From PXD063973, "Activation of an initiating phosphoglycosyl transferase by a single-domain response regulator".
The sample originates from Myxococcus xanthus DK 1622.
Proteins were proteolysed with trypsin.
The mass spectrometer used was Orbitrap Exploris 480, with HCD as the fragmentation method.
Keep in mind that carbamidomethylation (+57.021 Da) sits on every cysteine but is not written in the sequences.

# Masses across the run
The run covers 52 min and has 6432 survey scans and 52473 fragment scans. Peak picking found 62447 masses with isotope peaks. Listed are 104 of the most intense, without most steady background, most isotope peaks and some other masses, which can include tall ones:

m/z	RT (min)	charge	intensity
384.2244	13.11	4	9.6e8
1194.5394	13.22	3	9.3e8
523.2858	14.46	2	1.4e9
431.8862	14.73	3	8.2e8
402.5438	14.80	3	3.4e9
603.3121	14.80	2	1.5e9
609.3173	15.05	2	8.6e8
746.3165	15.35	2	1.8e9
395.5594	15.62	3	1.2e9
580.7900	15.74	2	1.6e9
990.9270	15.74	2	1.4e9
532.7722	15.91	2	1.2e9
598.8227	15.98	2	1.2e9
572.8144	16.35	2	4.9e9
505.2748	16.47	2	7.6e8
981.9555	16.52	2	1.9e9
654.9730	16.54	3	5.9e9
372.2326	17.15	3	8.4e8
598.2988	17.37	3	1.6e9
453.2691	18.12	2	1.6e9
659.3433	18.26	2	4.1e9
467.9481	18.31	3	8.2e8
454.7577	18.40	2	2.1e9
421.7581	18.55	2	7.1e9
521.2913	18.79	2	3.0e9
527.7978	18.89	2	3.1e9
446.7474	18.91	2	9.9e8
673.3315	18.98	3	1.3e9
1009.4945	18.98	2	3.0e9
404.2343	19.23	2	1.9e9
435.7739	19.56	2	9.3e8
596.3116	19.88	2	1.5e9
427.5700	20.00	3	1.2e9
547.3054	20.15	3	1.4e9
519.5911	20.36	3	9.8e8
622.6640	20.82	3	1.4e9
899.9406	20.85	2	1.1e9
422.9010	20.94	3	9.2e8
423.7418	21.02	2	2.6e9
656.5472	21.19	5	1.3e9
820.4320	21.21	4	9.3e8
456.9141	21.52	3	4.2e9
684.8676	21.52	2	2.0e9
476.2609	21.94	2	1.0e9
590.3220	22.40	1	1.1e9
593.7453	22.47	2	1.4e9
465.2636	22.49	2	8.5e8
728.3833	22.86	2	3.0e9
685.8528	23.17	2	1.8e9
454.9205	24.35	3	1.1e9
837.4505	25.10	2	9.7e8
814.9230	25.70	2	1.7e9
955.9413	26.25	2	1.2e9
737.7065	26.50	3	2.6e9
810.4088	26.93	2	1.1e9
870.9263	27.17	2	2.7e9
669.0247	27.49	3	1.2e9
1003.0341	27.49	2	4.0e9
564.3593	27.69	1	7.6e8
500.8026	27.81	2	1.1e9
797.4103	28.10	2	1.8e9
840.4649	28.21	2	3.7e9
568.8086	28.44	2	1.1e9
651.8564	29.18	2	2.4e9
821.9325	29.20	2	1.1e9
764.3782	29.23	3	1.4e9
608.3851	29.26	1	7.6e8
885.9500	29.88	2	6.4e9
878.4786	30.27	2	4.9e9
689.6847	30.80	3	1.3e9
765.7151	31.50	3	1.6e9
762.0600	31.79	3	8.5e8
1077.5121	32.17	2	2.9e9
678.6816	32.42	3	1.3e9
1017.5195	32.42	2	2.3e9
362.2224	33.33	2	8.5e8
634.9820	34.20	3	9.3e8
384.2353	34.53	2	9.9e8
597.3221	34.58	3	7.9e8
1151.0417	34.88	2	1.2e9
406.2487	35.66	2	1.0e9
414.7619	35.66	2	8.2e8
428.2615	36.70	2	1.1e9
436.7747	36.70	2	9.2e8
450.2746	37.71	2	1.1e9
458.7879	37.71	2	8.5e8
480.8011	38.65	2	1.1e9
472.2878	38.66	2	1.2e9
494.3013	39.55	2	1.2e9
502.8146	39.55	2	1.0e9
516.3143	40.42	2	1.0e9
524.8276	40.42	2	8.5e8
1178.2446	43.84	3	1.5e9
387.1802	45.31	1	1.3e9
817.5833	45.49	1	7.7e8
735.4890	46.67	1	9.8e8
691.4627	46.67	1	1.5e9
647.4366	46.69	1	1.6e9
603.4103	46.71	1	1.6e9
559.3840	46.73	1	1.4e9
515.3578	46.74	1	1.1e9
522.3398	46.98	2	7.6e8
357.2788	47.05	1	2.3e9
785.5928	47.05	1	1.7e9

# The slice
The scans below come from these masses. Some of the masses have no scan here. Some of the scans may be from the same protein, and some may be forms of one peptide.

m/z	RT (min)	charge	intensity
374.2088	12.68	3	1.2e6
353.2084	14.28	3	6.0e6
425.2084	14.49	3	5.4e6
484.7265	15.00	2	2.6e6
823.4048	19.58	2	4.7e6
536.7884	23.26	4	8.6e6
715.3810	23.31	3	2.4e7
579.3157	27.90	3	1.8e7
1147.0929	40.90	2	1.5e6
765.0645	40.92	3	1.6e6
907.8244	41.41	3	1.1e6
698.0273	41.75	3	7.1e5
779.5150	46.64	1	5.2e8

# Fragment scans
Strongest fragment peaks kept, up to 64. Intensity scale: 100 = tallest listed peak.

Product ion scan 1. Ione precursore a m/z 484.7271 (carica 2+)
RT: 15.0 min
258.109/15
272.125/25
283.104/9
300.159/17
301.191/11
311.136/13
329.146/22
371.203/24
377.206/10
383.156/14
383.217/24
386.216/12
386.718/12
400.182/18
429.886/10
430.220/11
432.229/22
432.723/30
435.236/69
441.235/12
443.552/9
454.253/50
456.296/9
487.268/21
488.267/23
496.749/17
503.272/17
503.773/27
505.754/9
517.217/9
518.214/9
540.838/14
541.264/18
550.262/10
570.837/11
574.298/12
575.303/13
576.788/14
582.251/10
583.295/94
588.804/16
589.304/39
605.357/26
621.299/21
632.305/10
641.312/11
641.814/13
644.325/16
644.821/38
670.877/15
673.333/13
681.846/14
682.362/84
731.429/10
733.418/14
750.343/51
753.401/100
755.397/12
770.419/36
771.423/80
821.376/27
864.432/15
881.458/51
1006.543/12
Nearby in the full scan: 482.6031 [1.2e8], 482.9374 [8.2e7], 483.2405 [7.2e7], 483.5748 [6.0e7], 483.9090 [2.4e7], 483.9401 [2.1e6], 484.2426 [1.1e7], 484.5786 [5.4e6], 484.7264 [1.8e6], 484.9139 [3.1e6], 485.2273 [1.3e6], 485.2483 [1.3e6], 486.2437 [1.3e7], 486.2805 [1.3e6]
Identified fragments: 435.236 y3 +PYR, 550.262 y4 +D, 621.299 y5 +A, 750.343 y6 +E, 821.376 y7 +A
Candidates:
  FAEADPYR, 90%
Protein: 3-hydroxy-3-methylglutaryl coenzyme A reductase (MXAN_5020, Q1D2E8)

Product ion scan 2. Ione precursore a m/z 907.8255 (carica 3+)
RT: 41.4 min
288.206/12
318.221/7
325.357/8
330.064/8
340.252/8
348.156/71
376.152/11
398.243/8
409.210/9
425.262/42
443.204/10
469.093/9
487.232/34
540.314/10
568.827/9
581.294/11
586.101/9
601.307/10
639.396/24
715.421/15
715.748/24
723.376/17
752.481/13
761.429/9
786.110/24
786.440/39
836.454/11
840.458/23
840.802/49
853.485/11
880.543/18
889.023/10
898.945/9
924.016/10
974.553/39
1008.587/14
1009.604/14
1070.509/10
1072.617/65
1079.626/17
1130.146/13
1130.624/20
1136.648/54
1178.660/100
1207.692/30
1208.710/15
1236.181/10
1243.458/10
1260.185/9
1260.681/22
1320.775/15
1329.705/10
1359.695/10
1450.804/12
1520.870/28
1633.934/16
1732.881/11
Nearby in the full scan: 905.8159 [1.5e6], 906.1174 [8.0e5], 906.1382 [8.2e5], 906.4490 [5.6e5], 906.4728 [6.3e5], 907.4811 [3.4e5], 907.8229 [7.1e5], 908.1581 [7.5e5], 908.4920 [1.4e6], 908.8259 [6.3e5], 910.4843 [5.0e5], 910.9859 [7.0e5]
Identified fragments: 288.206 y2 +LR, 425.262 y3 +H, 639.396 y5 +TI, 752.481 y6 +I, 880.543 y7 +Q, 1008.587 y8 +Q, 1079.626 y9 +A, 540.314 y9++, 1136.648 y10 +G, 568.827 y10++, 1207.692 y11 +A, 1320.775 y12 +L, 1520.870 y14 +AE, 1633.934 y15 +L, 924.016 y18++ +AAA, 974.553 y19++ +T, 1072.617 y21++ +PV, 1130.146 y22++ +D, 1178.660 y23++ +P, 786.110 y23+++, 1260.185 y24++ +Y, 840.458 y24+++, 348.156 b3-H2O, 1070.509 b11-H2O, 376.152 internal-YPD, 409.210 internal-PDPV, 581.294 internal-PDPVTA, 786.440 y23+++ M+1, 1260.681 y24++ M+1
Candidates:
  TTYPDPVTAAALAELAGAQQITIHLR, 99%
Protein: Pyridoxine 5'-phosphate synthase (pdxJ, Q1D499)

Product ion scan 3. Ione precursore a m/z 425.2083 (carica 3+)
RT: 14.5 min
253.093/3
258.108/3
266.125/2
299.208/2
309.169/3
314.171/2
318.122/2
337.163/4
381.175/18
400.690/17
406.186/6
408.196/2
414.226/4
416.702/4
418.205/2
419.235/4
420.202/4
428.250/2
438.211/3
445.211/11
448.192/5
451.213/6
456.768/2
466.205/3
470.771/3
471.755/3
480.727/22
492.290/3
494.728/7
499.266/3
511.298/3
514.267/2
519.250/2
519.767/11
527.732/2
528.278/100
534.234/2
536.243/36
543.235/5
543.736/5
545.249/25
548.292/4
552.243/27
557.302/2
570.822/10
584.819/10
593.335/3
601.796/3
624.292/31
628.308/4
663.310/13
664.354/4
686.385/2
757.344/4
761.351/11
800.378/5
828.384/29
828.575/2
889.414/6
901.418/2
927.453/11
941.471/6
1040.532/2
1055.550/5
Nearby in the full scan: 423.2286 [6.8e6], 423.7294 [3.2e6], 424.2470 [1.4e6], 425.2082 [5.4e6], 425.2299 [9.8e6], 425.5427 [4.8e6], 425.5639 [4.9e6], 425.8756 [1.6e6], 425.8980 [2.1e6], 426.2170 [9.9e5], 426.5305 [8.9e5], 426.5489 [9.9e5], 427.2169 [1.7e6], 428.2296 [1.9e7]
Identified fragments: 406.186 y3 +ACR, 624.292 y5 +AF, 761.351 y6 +H, 381.175 y6++, 416.702 y7++ +A, 889.414 y8 +G, 445.211 y8++, 480.727 y9++ +A, 545.249 y10++ +E, 601.796 y11++ +I, 314.171 b3 +AIE, 318.122 y2-NH3, 536.243 y10-H2O++, 258.108 internal-EAG, 266.125 internal-GAH, 337.163 internal-AGAH
Candidates:
  AIEAGAHAFACR, 99%
Protein: 3-hydroxy-3-methylglutaryl coenzyme A reductase (MXAN_5020, Q1D2E8)

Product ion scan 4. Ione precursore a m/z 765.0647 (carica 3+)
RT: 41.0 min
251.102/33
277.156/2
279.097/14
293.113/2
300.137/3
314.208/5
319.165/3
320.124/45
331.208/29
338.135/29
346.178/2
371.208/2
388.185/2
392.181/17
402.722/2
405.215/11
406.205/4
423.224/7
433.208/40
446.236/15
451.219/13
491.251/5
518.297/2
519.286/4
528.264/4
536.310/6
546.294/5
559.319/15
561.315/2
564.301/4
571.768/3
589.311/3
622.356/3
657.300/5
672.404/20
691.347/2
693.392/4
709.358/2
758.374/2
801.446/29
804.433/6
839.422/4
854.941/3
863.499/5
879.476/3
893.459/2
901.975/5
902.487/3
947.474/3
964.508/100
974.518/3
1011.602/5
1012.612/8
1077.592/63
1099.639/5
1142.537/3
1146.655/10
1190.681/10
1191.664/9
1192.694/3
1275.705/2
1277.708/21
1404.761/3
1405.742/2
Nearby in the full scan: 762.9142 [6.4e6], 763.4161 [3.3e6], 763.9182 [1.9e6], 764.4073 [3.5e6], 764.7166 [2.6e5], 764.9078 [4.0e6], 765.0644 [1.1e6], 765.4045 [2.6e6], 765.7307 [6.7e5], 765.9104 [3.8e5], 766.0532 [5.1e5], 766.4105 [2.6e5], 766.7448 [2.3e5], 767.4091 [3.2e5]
Identified fragments: 622.356 y6, 693.392 y7 +A, 863.499 y9 +VA, 1146.655 y12 +PSV, 1275.705 y13 +E, 901.975 y18++, 279.097 b2 +DY, 392.181 b3 +L, 491.251 b4 +V, 893.459 y18-NH3++, 251.102 a2
Candidates:
  DYLVPMAVEEPSVVAAVSFAAK, 90%
Protein: 3-hydroxy-3-methylglutaryl coenzyme A reductase (MXAN_5020, Q1D2E8)
Probable second peptide in the scan: SYSIIYELIDGVR, 2+, precursor 764.41. Ions: 331.208 y3, 338.135 b3, 446.236 y4, 451.219 b4, 559.319 y5, 564.301 b5, 672.404 y6, 801.446 y7, 964.508 y8, 1077.592 y9, 1190.681 y10, 1277.708 y11

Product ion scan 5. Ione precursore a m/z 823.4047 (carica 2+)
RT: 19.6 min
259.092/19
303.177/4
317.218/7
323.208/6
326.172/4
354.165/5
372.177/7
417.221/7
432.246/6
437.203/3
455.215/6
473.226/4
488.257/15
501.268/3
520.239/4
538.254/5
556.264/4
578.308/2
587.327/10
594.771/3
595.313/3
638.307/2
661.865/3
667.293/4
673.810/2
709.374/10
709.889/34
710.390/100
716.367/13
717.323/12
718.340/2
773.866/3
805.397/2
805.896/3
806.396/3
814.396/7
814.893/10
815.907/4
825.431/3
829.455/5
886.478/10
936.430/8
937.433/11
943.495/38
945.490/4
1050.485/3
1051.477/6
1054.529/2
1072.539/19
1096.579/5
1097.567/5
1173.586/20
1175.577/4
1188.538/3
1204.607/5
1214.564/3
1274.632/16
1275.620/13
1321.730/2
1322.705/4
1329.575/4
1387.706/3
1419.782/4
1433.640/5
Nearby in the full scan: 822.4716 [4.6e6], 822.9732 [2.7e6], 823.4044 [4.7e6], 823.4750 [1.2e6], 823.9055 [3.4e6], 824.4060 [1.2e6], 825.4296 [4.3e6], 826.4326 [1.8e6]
Identified fragments: 303.177 y2 +QR, 417.221 y3 +N, 488.257 y4 +A, 587.327 y5 +V, 716.367 y6 +E, 829.455 y7 +L, 886.478 y8 +G, 943.495 y9 +G, 1072.539 y10 +E, 1173.586 y11 +T, 1274.632 y12 +T, 1387.706 y13 +L, 259.092 b2 +EE, 372.177 b3 +L, 473.226 b4 +T, 1054.529 y10-H2O, 354.165 b3-H2O, 455.215 b4-H2O, 556.264 b5-H2O, 814.396 precursor-H2O++, 814.893 precursor-NH3++
Candidates:
  EELTTEGGLEVANQR, 99%
Protein: Pyridoxine 5'-phosphate synthase (pdxJ, Q1D499)

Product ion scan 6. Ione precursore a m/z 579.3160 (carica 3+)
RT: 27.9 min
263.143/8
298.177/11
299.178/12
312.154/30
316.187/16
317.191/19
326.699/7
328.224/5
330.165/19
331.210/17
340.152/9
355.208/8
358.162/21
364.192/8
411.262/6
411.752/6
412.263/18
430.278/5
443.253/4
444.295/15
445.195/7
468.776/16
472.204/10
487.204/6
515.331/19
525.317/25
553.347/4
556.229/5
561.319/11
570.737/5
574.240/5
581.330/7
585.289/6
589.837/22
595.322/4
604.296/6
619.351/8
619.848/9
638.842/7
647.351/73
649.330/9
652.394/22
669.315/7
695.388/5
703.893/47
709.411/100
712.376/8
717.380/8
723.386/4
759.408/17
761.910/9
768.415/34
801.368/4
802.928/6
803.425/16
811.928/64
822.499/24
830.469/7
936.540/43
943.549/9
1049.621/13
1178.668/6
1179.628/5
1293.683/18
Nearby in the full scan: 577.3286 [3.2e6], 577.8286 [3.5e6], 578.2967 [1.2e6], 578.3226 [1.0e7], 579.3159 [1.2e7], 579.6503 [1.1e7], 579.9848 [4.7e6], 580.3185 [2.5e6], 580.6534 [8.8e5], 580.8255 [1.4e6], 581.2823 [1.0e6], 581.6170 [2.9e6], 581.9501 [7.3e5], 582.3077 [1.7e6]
Identified fragments: 331.210 y3 +VGR, 444.295 y4 +I, 515.331 y5 +A, 652.394 y6 +H, 326.699 y6++, 709.411 y7 +G, 355.208 y7++, 822.499 y8 +I, 411.752 y8++, 936.540 y9 +N, 468.776 y9++, 1049.621 y10 +L, 525.317 y10++, 1178.668 y11 +E, 589.837 y11++, 1293.683 y12 +D, 647.351 y12++, 703.893 y13++ +I, 768.415 y14++ +E, 811.928 y15++ +S, 330.165 b3 +ISE, 443.253 b4 +I, 581.330 y11-NH3++, 638.842 y12-NH3++, 759.408 y14-H2O++, 802.928 y15-H2O++, 803.425 y15-NH3++, 312.154 b3-H2O, 669.315 b6-H2O, 340.152 internal-EID-H2O, 358.162 internal-EID, 445.195 internal-SEID, 472.204 internal-DELN, 487.204 internal-EIDE
Candidates:
  ISEIDELNIGHAIVGR, 99%
Protein: Pyridoxine 5'-phosphate synthase (pdxJ, Q1D499)
Probable second peptide in the scan: TLLLLASDSPK, 2+, precursor 579.35. Ions: 328.224 b3, 604.296 y6, 717.380 y7, 830.469 y8, 943.549 y9

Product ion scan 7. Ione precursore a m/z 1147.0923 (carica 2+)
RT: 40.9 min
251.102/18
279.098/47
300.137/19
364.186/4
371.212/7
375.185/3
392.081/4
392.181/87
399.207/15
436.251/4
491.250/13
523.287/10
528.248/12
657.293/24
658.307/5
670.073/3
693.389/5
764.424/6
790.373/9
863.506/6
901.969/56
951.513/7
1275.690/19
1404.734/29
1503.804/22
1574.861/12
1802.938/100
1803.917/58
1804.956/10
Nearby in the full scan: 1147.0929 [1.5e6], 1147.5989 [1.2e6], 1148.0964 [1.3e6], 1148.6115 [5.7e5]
Same neutral mass as scan 4, in a different charge state and at about the same time. Recurring here: scan 4's b2, b3, b4, y7, y9, y13 and y18++.
Identified fragments: 436.251 y4, 523.287 y5 +S, 693.389 y7 +AV, 764.424 y8 +A, 863.506 y9 +V, 1275.690 y13, 1404.734 y14 +E, 1503.804 y15 +V, 1574.861 y16 +A, 1802.938 y18 +PM, 901.969 y18++, 951.513 y19++ +V, 279.098 b2 +DY, 392.181 b3 +L, 491.250 b4 +V, 790.373 b7 +PMA, 251.102 a2, 364.186 a3, 300.137 internal-PMA, 399.207 internal-VPMA, 528.248 internal-PMAVE, 657.293 internal-PMAVEE
Candidates:
  DYLVPMAVEEPSVVAAVSFAAK, 99%
Protein: 3-hydroxy-3-methylglutaryl coenzyme A reductase (MXAN_5020, Q1D2E8)

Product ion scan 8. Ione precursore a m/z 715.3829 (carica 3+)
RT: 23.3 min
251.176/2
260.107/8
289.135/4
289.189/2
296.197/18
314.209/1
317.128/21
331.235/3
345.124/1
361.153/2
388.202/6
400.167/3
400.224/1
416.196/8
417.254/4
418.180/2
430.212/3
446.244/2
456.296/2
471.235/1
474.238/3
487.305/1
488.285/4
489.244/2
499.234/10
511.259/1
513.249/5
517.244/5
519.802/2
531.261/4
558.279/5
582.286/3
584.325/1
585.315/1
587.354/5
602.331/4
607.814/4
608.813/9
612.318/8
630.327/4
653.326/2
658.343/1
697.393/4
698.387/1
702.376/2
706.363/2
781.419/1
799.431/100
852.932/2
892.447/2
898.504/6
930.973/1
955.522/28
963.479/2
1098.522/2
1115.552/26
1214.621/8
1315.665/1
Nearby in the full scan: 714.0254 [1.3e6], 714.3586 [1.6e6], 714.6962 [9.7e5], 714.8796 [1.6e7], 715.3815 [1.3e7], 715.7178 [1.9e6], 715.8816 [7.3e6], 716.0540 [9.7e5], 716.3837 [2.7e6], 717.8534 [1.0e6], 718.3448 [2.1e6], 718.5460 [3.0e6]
Identified fragments: 456.296 y4, 852.932 y16++, 930.973 y18++ +GV, 612.318 b13++
Candidates:
  LGLGVAAGHGLNYDNVHPIAR, 60%
  another sequence or form, 40%
Protein: Pyridoxine 5'-phosphate synthase (pdxJ, Q1D499), if the peptide is right
Probable second peptide in the scan: ITVCGVPDVAGAAAK, 2+, precursor 714.88. Ions: 289.189 y3, 314.209 b3, 474.238 b4, 488.285 y6, 531.261 b5, 587.354 y7, 630.327 b6, 702.376 y8, 799.431 y9, 898.504 y10, 955.522 y11, 1115.552 y12, 1214.621 y13, 1315.665 y14

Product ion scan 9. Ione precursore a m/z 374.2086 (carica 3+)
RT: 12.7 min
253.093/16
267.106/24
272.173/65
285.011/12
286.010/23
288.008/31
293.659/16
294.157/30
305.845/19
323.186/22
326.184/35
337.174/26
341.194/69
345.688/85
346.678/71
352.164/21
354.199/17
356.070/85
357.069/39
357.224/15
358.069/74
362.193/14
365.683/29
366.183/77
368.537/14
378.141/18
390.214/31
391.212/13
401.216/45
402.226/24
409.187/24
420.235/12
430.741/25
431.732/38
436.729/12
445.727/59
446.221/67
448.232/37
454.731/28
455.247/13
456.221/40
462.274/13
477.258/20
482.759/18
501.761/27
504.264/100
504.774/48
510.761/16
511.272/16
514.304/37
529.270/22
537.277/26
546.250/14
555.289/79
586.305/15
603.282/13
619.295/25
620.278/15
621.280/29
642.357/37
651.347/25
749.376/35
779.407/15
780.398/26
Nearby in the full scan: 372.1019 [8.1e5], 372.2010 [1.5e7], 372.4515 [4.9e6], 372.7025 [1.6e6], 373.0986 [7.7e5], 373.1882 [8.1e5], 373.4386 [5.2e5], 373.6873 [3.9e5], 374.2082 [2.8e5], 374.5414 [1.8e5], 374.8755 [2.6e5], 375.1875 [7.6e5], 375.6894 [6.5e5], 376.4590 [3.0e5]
Identified fragments: 401.216 y3 +PER, 529.270 y4 +Q, 642.357 y5 +L, 779.407 y6 +H, 390.214 y6++, 454.731 y7++ +E, 504.264 y8++ +V, 511.272 y4-H2O, 445.727 y7-H2O++, 446.221 y7-NH3++, 368.537 precursor-NH3+++
Candidates:
  LVEHLQPER, 60%
  LVQEHLEPR, 30%
More than one peptide fits the precursor and some of the fragments.

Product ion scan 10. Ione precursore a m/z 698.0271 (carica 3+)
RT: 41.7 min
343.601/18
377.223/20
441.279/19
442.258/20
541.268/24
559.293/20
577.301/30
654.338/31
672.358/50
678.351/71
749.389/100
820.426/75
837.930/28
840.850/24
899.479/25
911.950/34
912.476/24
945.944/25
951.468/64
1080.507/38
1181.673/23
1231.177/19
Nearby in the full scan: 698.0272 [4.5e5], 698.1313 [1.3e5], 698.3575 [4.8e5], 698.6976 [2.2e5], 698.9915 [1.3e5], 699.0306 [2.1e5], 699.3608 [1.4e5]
Identified fragments: 377.223 y3 +MVK, 577.301 y5 +AE, 678.351 y6 +T, 749.389 y7 +A, 820.426 y8 +A, 951.468 y9 +M, 1080.507 y10 +E, 672.358 b6, 899.479 b8 +LN, 559.293 y5-H2O, 541.268 b5-H2O
Candidates:
  ETVQTLLNLEMAATAEMVK, 99%
Protein: Pyridoxine 5'-phosphate synthase (pdxJ, Q1D499)

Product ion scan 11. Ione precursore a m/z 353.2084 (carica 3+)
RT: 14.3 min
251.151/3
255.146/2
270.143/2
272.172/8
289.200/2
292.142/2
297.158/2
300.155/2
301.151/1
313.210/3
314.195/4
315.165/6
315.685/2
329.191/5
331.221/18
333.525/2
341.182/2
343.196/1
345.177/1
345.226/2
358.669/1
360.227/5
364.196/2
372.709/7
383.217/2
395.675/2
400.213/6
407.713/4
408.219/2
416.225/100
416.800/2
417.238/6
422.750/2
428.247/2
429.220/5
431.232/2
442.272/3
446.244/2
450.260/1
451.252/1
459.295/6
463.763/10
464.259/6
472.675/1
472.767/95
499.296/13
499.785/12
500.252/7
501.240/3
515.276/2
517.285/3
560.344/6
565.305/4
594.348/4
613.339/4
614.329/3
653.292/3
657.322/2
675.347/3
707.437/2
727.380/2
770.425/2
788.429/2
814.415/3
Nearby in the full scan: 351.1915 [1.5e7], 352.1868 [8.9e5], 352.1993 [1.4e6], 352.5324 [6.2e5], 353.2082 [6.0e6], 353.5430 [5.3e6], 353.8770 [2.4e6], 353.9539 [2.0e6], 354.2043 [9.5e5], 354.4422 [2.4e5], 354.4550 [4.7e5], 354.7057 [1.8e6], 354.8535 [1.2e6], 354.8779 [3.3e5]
Identified fragments: 331.221 y2 +RR, 446.244 y3 +D, 517.285 y4 +A, 315.685 y5++ +L, 372.709 y6++ +N, 416.225 y7++ +S, 472.767 y8++ +L, 428.247 b4, 313.210 y2-H2O, 314.195 y2-NH3, 429.220 y3-NH3, 500.252 y4-NH3, 613.339 y5-NH3, 727.380 y6-NH3, 364.196 y6-NH3++, 814.415 y7-NH3, 407.713 y7-NH3++, 463.763 y8-H2O++, 464.259 y8-NH3++, 297.158 internal-LSN-H2O, 300.155 internal-LAD, 315.165 internal-LSN
Candidates:
  ILSNLADRR, 99%
Protein: 3-hydroxy-3-methylglutaryl coenzyme A reductase (MXAN_5020, Q1D2E8)

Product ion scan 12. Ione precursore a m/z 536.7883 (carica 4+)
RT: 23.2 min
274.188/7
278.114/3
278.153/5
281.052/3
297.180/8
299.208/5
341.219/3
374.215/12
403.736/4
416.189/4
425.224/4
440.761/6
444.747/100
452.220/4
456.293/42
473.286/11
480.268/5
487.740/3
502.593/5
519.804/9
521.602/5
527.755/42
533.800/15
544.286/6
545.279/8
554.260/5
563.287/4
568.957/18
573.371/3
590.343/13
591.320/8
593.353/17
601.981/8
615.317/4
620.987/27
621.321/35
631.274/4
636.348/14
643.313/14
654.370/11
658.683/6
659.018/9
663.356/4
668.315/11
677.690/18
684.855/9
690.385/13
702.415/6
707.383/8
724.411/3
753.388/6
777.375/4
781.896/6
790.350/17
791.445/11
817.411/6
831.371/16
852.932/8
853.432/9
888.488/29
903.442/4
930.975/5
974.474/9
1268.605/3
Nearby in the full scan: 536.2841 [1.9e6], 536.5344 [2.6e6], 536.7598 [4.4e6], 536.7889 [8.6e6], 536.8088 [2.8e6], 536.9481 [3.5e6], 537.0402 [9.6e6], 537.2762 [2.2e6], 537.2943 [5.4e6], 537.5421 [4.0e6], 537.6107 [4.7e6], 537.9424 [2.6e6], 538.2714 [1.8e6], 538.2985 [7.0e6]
Identified fragments: 456.293 y4, 593.353 y5 +H, 297.180 y5++, 403.736 y7++ +NV, 684.855 y12++, 753.388 y13++ +H, 502.593 y13+++, 781.896 y14++ +G, 521.602 y14+++, 817.411 y15++ +A, 545.279 y15+++, 852.932 y16++ +A, 568.957 y16+++, 601.981 y17+++ +V, 930.975 y18++ +G, 620.987 y18+++, 658.683 y19+++ +L, 677.690 y20+++ +G, 341.219 b4, 621.321 y18+++ M+1, 659.018 y19+++ M+1, 853.432 y16++ M+1
Candidates:
  LGLGVAAGHGLNYDNVHPIAR, 99%
Protein: Pyridoxine 5'-phosphate synthase (pdxJ, Q1D499)

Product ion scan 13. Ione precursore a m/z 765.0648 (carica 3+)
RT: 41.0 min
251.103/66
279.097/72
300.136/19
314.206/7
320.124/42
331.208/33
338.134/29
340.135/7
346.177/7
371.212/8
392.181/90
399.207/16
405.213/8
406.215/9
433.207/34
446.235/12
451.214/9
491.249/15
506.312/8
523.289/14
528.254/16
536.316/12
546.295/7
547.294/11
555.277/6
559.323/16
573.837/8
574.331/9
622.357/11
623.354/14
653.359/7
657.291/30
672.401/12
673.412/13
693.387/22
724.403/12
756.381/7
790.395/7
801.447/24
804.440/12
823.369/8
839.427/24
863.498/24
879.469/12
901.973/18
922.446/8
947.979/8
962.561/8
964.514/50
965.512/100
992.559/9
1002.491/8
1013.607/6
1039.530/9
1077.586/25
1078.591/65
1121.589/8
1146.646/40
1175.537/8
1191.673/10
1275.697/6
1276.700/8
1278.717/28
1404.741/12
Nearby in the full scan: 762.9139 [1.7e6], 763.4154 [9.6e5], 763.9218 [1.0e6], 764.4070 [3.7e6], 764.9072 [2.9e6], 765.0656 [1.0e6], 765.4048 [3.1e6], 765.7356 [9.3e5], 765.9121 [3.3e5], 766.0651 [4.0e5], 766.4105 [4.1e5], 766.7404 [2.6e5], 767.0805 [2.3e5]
The same precursor as scan 4 and at about the same time. Recurring here: scan 4's b3, b4, y6, y7, y9, y12, y13 and y18++.
Identified fragments: 523.289 y5, 622.357 y6 +V, 693.387 y7 +A, 863.498 y9 +VA, 962.561 y10 +V, 1146.646 y12 +PS, 573.837 y12++, 1275.697 y13 +E, 1404.741 y14 +E, 901.973 y18++, 279.097 b2 +DY, 392.181 b3 +L, 491.249 b4 +V, 251.103 a2, 300.136 internal-PMA, 399.207 internal-VPMA, 405.213 internal-AVSF, 657.291 internal-PMAVEE, 1276.700 y13 M+1
Candidates:
  DYLVPMAVEEPSVVAAVSFAAK, 99%
Protein: 3-hydroxy-3-methylglutaryl coenzyme A reductase (MXAN_5020, Q1D2E8)
Probable second peptide in the scan: AILAHPEFIEGDYDTSFLTR, 3+, precursor 765.71. Ions: 506.312 b5, 536.316 y4, 623.354 y5, 724.403 y6, 839.427 y7, 879.469 b8, 992.559 b9, 1002.491 y8

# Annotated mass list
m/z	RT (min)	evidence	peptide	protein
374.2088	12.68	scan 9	LVEHLQPER (uncertain)	-
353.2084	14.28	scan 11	ILSNLADRR	3-hydroxy-3-methylglutaryl coenzyme A reductase (Q1D2E8)
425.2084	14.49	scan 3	AIEAGAHAFACR	3-hydroxy-3-methylglutaryl coenzyme A reductase (Q1D2E8)
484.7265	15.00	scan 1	FAEADPYR	3-hydroxy-3-methylglutaryl coenzyme A reductase (Q1D2E8)
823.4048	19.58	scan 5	EELTTEGGLEVANQR	pdxJ
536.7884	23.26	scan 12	LGLGVAAGHGLNYDNVHPIAR	pdxJ
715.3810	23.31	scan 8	LGLGVAAGHGLNYDNVHPIAR (uncertain)	pdxJ, if the peptide is right
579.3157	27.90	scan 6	ISEIDELNIGHAIVGR	pdxJ
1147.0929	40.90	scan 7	DYLVPMAVEEPSVVAAVSFAAK	3-hydroxy-3-methylglutaryl coenzyme A reductase (Q1D2E8)
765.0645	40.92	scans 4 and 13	DYLVPMAVEEPSVVAAVSFAAK	3-hydroxy-3-methylglutaryl coenzyme A reductase (Q1D2E8)
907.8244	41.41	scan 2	TTYPDPVTAAALAELAGAQQITIHLR	pdxJ
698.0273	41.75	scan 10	ETVQTLLNLEMAATAEMVK	pdxJ
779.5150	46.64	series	likely a PEG-type polymer or detergent, in a series 44.026 Da apart in neutral mass	-

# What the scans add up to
- Scans 1, 3, 4, 7, 11 and 13: 4 peptides of 3-hydroxy-3-methylglutaryl coenzyme A reductase (MXAN_5020, Q1D2E8). These scans cover residues 76-97, 218-226, 259-266 and 291-302 of its 442 residues.
- Scans 2, 5, 6, 10 and 12: 5 peptides of Pyridoxine 5'-phosphate synthase (pdxJ, Q1D499). These scans cover residues 27-52, 68-86, 104-118 and 190-226 of its 247 residues. Scan 8 may belong here too.